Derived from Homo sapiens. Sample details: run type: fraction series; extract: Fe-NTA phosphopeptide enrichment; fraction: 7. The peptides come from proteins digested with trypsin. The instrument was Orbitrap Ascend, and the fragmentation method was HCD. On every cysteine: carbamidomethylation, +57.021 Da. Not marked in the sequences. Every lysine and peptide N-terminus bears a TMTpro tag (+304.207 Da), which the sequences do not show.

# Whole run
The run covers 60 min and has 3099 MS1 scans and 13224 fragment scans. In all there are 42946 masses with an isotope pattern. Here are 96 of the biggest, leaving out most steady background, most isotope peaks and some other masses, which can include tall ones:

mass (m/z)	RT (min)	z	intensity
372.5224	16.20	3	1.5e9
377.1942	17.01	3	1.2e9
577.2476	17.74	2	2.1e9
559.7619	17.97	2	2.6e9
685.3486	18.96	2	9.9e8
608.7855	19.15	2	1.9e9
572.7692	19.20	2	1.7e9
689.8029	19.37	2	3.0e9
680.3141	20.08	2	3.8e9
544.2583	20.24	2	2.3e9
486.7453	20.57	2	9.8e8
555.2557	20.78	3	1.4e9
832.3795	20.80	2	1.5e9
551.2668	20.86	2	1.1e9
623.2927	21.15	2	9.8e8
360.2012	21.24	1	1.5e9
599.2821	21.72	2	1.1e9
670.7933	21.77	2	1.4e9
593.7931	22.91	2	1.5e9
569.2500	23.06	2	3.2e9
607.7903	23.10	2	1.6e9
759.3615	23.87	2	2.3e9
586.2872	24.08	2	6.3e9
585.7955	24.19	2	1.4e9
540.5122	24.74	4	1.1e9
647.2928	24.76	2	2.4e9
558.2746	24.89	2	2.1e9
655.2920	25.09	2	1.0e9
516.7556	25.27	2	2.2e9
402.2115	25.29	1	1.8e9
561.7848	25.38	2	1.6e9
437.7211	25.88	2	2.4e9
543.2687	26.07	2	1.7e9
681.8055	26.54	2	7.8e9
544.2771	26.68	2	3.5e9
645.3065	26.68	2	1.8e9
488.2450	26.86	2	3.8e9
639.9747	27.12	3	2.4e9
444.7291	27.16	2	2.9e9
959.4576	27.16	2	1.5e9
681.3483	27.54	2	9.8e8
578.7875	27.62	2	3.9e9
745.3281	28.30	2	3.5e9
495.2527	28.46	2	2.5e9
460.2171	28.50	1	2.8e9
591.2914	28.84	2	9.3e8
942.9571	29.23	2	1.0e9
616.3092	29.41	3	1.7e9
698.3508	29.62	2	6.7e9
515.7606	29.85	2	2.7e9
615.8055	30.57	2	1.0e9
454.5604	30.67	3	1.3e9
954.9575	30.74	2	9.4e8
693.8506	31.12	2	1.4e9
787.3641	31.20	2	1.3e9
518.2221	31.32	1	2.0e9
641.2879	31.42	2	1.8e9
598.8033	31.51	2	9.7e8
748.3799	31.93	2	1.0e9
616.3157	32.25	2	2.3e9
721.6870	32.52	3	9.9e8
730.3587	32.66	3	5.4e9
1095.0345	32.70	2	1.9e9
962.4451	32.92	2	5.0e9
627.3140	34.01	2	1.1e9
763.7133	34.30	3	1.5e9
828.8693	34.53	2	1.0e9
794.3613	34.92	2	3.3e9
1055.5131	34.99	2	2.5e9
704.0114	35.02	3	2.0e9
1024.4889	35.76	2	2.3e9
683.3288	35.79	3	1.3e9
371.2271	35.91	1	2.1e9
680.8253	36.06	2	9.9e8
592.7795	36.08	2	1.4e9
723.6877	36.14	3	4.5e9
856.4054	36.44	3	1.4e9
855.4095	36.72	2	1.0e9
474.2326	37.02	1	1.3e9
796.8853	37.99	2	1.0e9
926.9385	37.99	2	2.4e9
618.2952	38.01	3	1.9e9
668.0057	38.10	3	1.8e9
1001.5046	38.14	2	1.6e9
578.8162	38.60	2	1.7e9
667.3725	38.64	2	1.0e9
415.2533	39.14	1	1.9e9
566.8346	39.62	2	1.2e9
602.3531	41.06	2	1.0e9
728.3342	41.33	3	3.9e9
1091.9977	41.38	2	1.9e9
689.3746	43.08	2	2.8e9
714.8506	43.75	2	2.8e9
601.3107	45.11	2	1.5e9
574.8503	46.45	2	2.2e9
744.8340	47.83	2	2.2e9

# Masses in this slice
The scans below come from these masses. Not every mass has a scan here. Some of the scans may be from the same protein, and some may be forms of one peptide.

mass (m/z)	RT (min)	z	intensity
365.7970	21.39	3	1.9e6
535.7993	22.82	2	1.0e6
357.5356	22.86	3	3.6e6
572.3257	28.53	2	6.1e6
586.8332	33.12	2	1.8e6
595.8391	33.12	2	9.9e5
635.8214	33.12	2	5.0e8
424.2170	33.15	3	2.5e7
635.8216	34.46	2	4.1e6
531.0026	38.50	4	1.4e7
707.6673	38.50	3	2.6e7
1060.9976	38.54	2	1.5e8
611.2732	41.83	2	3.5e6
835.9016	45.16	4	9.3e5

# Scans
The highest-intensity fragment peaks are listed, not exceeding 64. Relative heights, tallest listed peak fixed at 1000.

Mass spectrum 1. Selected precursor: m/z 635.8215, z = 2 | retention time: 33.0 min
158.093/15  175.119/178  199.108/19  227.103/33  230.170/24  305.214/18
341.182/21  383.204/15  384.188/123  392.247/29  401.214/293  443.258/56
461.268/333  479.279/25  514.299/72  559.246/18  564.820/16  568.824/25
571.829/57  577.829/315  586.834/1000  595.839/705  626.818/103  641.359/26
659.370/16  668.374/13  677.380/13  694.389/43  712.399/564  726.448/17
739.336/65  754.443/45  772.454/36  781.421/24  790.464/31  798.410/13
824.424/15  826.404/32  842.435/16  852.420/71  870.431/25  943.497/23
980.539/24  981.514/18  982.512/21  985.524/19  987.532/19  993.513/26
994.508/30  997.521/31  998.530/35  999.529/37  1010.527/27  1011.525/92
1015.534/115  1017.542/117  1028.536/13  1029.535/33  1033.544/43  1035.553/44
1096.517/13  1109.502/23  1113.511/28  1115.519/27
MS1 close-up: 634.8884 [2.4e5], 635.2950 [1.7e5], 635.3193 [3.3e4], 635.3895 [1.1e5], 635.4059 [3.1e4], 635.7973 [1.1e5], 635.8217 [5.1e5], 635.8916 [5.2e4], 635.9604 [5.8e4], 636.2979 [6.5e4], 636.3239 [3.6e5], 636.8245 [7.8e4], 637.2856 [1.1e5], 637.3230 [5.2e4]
Top hit: SS[+79.9663]PTLPER
Confidence in the match: high, 99%
Next best: none close
What each peak is:
- y1-NH3, 158.093
- y1, 175.119
- int(PT), 199.108
- int(PE), 227.103
- whole tag, 305.214
- y3-H2O, 383.204
- y3-NH3, 384.188
- b1, 392.247
- y3, 401.214
- b2-H3PO4, 461.268
- y4, 514.299
- b2, 559.246
- p-H3PO4 2+, 586.834
- p-H2O 2+, 626.818
- b4-H3PO4, 659.370
- y6-H2O, 694.389
- y6, 712.399
- b4-H2O, 739.336
- b5-H3PO4, 772.454
- y7-H3PO4, 781.421
- a5, 842.435
- b5-H2O, 852.420
- b5, 870.431
- b7, 1096.517

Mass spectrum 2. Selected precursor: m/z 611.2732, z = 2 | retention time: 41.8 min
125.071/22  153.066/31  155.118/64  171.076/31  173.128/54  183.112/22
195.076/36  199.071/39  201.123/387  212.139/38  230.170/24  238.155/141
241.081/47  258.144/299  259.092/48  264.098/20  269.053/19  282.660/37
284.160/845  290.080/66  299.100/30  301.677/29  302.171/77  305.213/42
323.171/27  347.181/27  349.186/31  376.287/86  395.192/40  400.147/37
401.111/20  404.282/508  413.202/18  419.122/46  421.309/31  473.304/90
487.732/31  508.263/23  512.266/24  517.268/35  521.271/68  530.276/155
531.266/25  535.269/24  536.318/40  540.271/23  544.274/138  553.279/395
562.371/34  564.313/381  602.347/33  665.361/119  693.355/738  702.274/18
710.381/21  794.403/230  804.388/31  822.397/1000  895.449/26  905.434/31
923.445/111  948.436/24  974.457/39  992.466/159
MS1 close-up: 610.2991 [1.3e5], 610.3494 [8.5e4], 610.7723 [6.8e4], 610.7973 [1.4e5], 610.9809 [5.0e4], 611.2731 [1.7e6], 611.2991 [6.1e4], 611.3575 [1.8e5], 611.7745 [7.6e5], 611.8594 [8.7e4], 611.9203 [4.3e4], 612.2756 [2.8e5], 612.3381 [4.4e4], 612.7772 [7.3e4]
Top hit: VCEETS[+79.9663]L
Confidence in the match: high, 99%
Next best: none close
What each peak is:
- y2-H3PO4, 201.123
- int(EE-H2O), 241.081
- int(EE), 259.092
- int(TS[+79.9663]), 269.053
- int(CE), 290.080
- y2, 299.100
- y3-H3PO4, 302.171
- whole tag, 305.213
- a1, 376.287
- y3, 400.147
- int(CEE-H2O), 401.111
- b1, 404.282
- int(CEE), 419.122
- a2, 536.318
- b2, 564.313
- a3, 665.361
- b3, 693.355
- a4, 794.403
- b4-H2O, 804.388
- b4, 822.397
- a5, 895.449
- b5-H2O, 905.434
- b5, 923.445
- b6-H3PO4, 992.466

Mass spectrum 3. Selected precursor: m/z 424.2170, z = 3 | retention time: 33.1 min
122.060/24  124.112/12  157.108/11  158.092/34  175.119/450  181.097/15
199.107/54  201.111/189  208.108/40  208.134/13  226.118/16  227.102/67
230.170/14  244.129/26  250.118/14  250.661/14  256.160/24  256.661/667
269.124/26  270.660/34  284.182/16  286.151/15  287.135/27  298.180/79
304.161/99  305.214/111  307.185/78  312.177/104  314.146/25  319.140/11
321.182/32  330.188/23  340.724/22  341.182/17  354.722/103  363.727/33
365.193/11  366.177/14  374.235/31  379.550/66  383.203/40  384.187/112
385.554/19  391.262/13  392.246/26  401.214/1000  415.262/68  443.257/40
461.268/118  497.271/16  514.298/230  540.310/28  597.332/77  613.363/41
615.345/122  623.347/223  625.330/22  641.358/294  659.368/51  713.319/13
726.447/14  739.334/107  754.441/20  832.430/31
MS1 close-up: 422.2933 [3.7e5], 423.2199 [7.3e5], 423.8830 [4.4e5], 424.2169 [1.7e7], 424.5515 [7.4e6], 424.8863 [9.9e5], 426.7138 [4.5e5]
Same neutral mass as scan 1, at another charge and at about the same time. The peaks in common include scan 1's b1, y1, y3 and y4.
Top hit: SS[+79.9663]PTLPER
Confidence in the match: fairly high, 95%
Next best: none close
What each peak is:
- y1-H2O, 157.108
- y1-NH3, 158.092
- y1, 175.119
- int(PT-H2O), 181.097
- int(PT), 199.107
- y3 2+, 201.111
- int(PE), 227.102
- y2-H2O, 286.151
- y2-NH3, 287.135
- y2, 304.161
- whole tag, 305.214
- y3-H2O, 383.203
- y3-NH3, 384.187
- b1, 392.246
- y3, 401.214
- b2-H3PO4, 461.268
- y4-NH3, 497.271
- y4, 514.298
- y5-H2O, 597.332
- y5, 615.345
- b4-H3PO4, 659.368
- b4-H2O, 739.334

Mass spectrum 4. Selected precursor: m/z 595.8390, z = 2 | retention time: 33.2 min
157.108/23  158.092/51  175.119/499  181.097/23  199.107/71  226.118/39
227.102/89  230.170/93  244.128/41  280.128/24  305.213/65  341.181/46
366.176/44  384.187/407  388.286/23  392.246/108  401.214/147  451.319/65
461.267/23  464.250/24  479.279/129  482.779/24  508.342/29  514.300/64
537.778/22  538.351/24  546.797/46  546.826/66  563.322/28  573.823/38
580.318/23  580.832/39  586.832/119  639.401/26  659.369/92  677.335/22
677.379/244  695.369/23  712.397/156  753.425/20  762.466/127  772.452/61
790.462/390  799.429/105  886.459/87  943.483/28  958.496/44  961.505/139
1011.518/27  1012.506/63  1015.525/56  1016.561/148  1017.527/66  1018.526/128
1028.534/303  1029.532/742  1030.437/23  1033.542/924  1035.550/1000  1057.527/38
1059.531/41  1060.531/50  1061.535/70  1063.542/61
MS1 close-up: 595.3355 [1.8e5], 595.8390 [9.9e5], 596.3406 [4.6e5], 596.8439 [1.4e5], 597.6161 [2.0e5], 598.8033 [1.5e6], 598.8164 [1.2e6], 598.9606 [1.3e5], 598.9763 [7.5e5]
Relative to scan 1, this peptide measures about 79.96 Da lighter. Recurring here: that scan's b1, y1, y3, y4 and y6. Shifted by that mass: scan 1's b2 to 479.279, b5 to 790.462, b7 to 1016.561.
Top hit: SSPTLPER
Confidence in the match: high, 99%
Next best: none close
What each peak is:
- y1-H2O, 157.108
- y1-NH3, 158.092
- y1, 175.119
- whole tag, 305.213
- y3-NH3, 384.187
- b1, 392.246
- y3, 401.214
- b2-H2O, 461.267
- b2, 479.279
- y4, 514.300
- p-H2O 2+, 586.832
- b4-H2O, 659.369
- b4, 677.379
- y6-NH3, 695.369
- y6, 712.397
- a5, 762.466
- b5-H2O, 772.452
- b5, 790.462
- y7, 799.429
- b7, 1016.561

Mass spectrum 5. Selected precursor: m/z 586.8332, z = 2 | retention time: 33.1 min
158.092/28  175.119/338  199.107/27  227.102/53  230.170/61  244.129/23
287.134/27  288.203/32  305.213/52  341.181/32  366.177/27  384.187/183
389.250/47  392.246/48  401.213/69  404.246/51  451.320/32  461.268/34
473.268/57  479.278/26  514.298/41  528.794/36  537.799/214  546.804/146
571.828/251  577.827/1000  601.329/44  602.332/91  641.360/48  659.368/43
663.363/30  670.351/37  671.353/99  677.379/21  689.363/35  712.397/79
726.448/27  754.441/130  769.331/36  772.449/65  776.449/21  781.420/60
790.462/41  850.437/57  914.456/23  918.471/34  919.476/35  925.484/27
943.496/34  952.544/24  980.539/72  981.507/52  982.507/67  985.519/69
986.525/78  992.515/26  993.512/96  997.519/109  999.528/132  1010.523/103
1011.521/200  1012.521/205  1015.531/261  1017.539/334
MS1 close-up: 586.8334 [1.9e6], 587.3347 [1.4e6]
Relative to scan 4, the neutral mass is about 18.01 Da lighter. Recurring here: scan 4's b1, y1, y3, y4 and y6. Shifted by that mass: that scan's b2 to 461.268, b4 to 659.368, b5 to 772.449, y7 to 781.420.
Top hit: SS[-18.0106]PTLPER
Confidence in the match: medium, 70%
Next best: SSPT[-18.0106]LPER, very low, 20%
Same sequence; the site is what is uncertain.
What each peak is for the first candidate:
- y1-NH3, 158.092
- y1, 175.119
- y2-NH3, 287.134
- whole tag, 305.213
- y3-NH3, 384.187
- b1, 392.246
- y3, 401.213
- b2, 461.268
- y4, 514.298
- p-H2O 2+, 577.827
- b4-H2O, 641.360
- b4, 659.368
- y6, 712.397
- b5-H2O, 754.441
- b5, 772.449
- y7, 781.420
- b7-H2O, 980.539

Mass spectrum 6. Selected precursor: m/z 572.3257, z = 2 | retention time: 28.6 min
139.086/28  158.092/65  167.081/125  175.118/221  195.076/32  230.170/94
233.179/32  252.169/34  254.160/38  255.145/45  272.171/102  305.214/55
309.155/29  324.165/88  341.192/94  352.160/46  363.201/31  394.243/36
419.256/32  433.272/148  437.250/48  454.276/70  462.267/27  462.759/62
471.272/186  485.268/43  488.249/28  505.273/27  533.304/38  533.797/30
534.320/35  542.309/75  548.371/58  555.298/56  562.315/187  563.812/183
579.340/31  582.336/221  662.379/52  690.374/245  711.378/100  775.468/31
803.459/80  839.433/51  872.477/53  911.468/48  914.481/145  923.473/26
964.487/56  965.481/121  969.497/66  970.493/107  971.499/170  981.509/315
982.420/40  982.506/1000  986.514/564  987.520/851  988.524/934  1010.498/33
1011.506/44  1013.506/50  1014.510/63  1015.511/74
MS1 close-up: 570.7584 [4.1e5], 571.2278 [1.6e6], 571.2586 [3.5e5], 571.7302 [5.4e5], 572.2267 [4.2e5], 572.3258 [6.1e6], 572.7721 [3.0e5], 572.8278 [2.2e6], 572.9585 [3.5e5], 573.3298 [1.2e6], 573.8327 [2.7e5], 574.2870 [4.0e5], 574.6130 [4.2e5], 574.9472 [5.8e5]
Top hit: QEQLS[-18.0106]PR
Confidence in the match: fairly high, 90%
Next best: none close
What each peak is:
- y1-NH3, 158.092
- y1, 175.118
- y2-H2O, 254.160
- y2-NH3, 255.145
- y2, 272.171
- whole tag, 305.214
- y3-NH3, 324.165
- y3, 341.192
- b1, 433.272
- y4-NH3, 437.250
- y4, 454.276
- a2, 534.320
- b2, 562.315
- p-NH3 2+, 563.812
- y5, 582.336
- a3, 662.379
- b3, 690.374
- y6, 711.378
- b4, 803.459
- b5, 872.477

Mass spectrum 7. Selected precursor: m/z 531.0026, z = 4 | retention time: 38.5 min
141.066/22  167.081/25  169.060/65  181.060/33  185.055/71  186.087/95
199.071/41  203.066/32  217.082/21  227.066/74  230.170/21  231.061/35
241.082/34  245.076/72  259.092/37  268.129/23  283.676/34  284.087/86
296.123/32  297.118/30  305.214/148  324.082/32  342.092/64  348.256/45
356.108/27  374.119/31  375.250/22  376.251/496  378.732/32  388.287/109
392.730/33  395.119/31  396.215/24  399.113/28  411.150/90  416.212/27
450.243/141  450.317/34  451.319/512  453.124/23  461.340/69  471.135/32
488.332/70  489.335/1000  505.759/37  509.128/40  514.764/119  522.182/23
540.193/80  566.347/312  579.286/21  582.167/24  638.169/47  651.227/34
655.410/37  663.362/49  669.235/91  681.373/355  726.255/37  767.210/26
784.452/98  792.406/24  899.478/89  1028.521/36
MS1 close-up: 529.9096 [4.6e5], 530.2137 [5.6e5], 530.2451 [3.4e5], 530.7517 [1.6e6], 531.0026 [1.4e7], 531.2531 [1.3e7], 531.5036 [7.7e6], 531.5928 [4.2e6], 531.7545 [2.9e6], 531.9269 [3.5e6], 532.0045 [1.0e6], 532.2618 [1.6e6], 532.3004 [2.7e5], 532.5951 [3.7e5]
Top hit: ALPS[+79.9663]EDEEGQDDK
Confidence in the match: high, 99%
Next best: none close
What each peak is:
- int(GQ), 186.087
- int(DD-CO), 203.066
- int(ED-CO), 217.082
- int(ED-H2O), 227.066
- int(DD), 231.061
- int(EE-H2O), 241.082
- int(ED), 245.076
- int(EE), 259.092
- y2 2+, 283.676
- whole tag, 305.214
- a1, 348.256
- int(EDE-H2O), 356.108
- int(EDE), 374.119
- b1, 376.251
- y4-H2O 2+, 396.215
- y1, 451.319
- a2, 461.340
- b2, 489.335
- int(PS[+79.9663]ED), 509.128
- y2, 566.347
- int(PS[+79.9663]EDE), 638.169
- b4-H3PO4, 655.410
- y3-H2O, 663.362
- y3, 681.373
- int(PS[+79.9663]EDEE), 767.210
- b5-H3PO4, 784.452
- y4-NH3, 792.406
- b6-H3PO4, 899.478
- b7-H3PO4, 1028.521

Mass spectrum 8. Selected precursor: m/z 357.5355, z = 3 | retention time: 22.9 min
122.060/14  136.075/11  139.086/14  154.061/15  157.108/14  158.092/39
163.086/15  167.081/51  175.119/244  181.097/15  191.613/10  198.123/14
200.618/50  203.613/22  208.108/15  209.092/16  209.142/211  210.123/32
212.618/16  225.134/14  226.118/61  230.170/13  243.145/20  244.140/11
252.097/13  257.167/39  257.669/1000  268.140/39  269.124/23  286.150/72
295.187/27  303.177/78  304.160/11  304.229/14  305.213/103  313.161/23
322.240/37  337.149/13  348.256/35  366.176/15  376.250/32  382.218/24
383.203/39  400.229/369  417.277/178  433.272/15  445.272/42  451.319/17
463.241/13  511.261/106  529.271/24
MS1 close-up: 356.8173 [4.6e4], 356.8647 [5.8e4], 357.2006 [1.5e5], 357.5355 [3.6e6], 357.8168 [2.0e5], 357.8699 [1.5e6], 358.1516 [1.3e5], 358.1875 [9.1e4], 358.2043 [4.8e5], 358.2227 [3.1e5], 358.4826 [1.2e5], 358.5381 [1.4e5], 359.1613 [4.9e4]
Top hit: AS[-18.0106]PEPQR
Confidence in the match: fairly high, 90%
Next best: none close
What each peak is:
- y1-H2O, 157.108
- y1-NH3, 158.092
- y1, 175.119
- y3 2+, 200.618
- y2-NH3, 286.150
- y2, 303.177
- whole tag, 305.213
- a1, 348.256
- b1, 376.250
- y3-H2O, 382.218
- y3-NH3, 383.203
- y3, 400.229
- a2, 417.277
- b2, 445.272
- y4-H2O, 511.261
- y4, 529.271

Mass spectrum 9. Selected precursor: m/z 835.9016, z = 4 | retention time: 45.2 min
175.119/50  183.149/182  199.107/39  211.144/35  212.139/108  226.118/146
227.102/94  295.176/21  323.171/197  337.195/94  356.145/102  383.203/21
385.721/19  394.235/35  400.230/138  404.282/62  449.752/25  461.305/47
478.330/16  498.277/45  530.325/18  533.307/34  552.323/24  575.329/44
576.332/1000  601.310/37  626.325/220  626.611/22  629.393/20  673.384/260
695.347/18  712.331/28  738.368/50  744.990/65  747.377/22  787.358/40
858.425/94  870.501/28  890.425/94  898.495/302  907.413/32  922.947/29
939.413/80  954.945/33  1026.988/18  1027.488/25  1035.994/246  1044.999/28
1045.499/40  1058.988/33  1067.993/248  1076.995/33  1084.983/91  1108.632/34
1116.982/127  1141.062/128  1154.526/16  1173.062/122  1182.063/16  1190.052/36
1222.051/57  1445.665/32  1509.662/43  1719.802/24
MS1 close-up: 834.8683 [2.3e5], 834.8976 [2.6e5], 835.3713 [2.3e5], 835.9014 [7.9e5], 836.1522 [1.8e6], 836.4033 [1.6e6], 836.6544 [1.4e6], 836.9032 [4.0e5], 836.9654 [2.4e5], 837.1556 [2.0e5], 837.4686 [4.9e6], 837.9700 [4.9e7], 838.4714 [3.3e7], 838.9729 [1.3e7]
Top hit: VGDPPQPLPEEPM[+15.9949]EVQGAERAS[+79.9663]PEPQR
Confidence in the match: fairly high, 90%
Next best: none close
What each peak is:
- y1, 175.119
- int(PL-CO), 183.149
- int(PE-CO), 199.107
- int(PL), 211.144
- int(PQ), 226.118
- int(PE), 227.102
- int(PPQ), 323.171
- int(PEE), 356.145
- y3-NH3, 383.203
- y3, 400.230
- b1, 404.282
- b2, 461.305
- int(PPQPL), 533.307
- b3, 576.332
- y5, 626.325
- y16 3+, 626.611
- b4, 673.384
- y6-H3PO4, 695.347
- y19 3+, 744.990
- a6, 870.501
- y16-H3PO4 2+, 890.425
- b6, 898.495
- y16-CH4SO 2+, 907.413
- y16 2+, 939.413
- y17-H3PO4 2+, 954.945
- y19-H3PO4 2+, 1067.993
- y19-CH4SO 2+, 1084.983
- b8, 1108.632
- y19 2+, 1116.982
- y21-H3PO4 2+, 1173.062
- y21-CH4SO 2+, 1190.052
- y21 2+, 1222.051

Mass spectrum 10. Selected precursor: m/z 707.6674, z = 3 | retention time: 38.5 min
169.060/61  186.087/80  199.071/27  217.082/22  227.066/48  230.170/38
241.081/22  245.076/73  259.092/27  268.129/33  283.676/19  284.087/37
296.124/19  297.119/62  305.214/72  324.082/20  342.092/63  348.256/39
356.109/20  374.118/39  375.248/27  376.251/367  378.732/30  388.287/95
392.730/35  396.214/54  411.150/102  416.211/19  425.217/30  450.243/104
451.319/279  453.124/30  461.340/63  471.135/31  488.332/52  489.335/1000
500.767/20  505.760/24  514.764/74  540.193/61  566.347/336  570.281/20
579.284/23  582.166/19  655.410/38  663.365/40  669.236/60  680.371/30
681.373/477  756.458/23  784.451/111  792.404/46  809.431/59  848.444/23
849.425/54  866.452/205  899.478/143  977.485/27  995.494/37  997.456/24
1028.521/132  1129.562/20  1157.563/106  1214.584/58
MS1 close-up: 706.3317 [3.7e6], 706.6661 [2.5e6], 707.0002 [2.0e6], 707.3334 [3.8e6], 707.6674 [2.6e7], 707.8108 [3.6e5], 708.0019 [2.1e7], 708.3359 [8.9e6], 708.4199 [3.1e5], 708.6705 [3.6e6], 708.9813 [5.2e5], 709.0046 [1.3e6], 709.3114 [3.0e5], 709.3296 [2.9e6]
Same neutral mass as scan 7, at another charge and at about the same time. The peaks in common include that scan's b1, b2, y1, y2, y2 2+ and y3.
Top hit: ALPS[+79.9663]EDEEGQDDK
Confidence in the match: high, 99%
Next best: none close
What each peak is:
- int(GQ), 186.087
- int(ED-CO), 217.082
- int(ED-H2O), 227.066
- int(EE-H2O), 241.081
- int(ED), 245.076
- int(EE), 259.092
- y2 2+, 283.676
- whole tag, 305.214
- a1, 348.256
- int(EDE-H2O), 356.109
- int(EDE), 374.118
- b1, 376.251
- y4-H2O 2+, 396.214
- y5-NH3 2+, 425.217
- y1, 451.319
- a2, 461.340
- b2, 489.335
- y2, 566.347
- b4-H3PO4, 655.410
- y3-H2O, 663.365
- y3, 681.373
- b5-H3PO4, 784.451
- y4-NH3, 792.404
- y4, 809.431
- y5-H2O, 848.444
- y5-NH3, 849.425
- y5, 866.452
- b6-H3PO4, 899.478
- y6-H2O, 977.485
- y6, 995.494
- b6, 997.456
- b7-H3PO4, 1028.521
- b8-H3PO4, 1157.563
- b9-H3PO4, 1214.584

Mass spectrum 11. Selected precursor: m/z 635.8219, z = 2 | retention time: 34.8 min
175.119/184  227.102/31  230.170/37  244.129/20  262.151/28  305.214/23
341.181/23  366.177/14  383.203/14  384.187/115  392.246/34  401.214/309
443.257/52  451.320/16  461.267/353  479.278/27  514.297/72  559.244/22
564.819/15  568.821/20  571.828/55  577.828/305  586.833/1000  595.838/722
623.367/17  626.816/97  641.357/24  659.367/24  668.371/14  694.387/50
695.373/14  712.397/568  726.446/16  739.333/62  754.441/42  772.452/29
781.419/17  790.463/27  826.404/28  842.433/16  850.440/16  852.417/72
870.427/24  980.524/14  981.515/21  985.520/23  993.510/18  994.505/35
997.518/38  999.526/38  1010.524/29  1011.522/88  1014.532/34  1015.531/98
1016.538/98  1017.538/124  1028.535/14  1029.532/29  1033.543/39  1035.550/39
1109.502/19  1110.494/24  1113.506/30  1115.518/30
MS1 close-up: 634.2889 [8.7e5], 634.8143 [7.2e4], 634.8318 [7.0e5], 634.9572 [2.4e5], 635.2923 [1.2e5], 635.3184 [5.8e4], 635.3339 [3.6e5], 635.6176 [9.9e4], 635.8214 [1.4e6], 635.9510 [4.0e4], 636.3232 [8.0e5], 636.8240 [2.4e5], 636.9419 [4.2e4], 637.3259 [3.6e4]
Same neutral mass as scan 3, in a different charge state, but 2 min later. Shared peaks include scan 3's b1, y1, y3 and y4.
Top hit: SS[+79.9663]PTLPER
Confidence in the match: high, 99%
Next best: none close
What each peak is:
- y1, 175.119
- int(PE), 227.102
- whole tag, 305.214
- y3-H2O, 383.203
- y3-NH3, 384.187
- b1, 392.246
- y3, 401.214
- b2-H3PO4, 461.267
- y4, 514.297
- b2, 559.244
- p-H3PO4 2+, 586.833
- p-H2O 2+, 626.816
- b4-H3PO4, 659.367
- y6-H2O, 694.387
- y6-NH3, 695.373
- y6, 712.397
- b4-H2O, 739.333
- b5-H3PO4, 772.452
- y7-H3PO4, 781.419
- a5, 842.433
- b5-H2O, 852.417
- b5, 870.427

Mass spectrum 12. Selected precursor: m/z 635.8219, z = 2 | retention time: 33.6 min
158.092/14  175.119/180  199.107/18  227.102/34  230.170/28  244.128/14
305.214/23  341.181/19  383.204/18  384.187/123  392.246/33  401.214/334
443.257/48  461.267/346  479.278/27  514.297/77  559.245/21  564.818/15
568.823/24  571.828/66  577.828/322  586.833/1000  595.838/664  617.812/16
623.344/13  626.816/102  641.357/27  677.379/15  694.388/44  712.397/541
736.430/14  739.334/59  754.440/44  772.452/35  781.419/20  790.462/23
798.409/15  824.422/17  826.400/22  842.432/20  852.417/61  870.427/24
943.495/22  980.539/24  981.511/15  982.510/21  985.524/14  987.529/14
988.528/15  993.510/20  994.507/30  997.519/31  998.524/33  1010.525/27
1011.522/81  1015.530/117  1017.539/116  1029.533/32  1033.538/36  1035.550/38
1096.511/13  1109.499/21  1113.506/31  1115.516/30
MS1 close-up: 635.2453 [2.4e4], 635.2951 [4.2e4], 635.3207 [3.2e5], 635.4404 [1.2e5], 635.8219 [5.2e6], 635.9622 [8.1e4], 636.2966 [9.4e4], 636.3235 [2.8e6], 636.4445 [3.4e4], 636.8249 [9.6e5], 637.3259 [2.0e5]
Same precursor as scan 11. Recurring here: that scan's b1, b2, b5, y1, y3, y4 and y6.
Top hit: SS[+79.9663]PTLPER
Confidence in the match: high, 99%
Next best: none close
What each peak is:
- y1-NH3, 158.092
- y1, 175.119
- int(PT), 199.107
- int(PE), 227.102
- whole tag, 305.214
- y3-H2O, 383.204
- y3-NH3, 384.187
- b1, 392.246
- y3, 401.214
- b2-H3PO4, 461.267
- y4, 514.297
- b2, 559.245
- p-H3PO4 2+, 586.833
- p-H2O 2+, 626.816
- y6-H2O, 694.388
- y6, 712.397
- b4-H2O, 739.334
- b5-H3PO4, 772.452
- y7-H3PO4, 781.419
- a5, 842.432
- b5-H2O, 852.417
- b5, 870.427

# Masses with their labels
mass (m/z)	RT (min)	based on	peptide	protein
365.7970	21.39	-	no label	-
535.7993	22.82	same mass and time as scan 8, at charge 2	AS[-18.0106]PEPQR	BAG6
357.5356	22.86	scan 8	AS[-18.0106]PEPQR	BAG6
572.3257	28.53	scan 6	QEQLS[-18.0106]PR	NCOR2
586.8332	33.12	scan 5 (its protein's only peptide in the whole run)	SS[-18.0106]PTLPER (site uncertain)	IRX1 (rests on one peptide)
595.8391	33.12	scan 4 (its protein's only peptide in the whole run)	SSPTLPER	IRX1 (rests on one peptide)
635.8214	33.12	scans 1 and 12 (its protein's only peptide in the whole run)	SS[+79.9663]PTLPER	IRX1 (rests on one peptide)
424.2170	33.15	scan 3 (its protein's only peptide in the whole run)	SS[+79.9663]PTLPER	IRX1 (rests on one peptide)
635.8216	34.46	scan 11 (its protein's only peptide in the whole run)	SS[+79.9663]PTLPER	IRX1 (rests on one peptide)
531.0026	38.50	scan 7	ALPS[+79.9663]EDEEGQDDK	SYNE1
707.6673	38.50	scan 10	ALPS[+79.9663]EDEEGQDDK	SYNE1
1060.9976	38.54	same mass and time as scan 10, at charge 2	ALPS[+79.9663]EDEEGQDDK	SYNE1
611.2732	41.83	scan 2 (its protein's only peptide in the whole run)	VCEETS[+79.9663]L	OTULIN (rests on one peptide)
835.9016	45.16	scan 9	VGDPPQPLPEEPM[+15.9949]EVQGAERAS[+79.9663]PEPQR	BAG6

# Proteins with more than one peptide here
- Scans 8 and 9: 2 peptides of Large proline-rich protein BAG6 (BAG6, P46379). These scans cover residues 943-969 of its 1132 residues.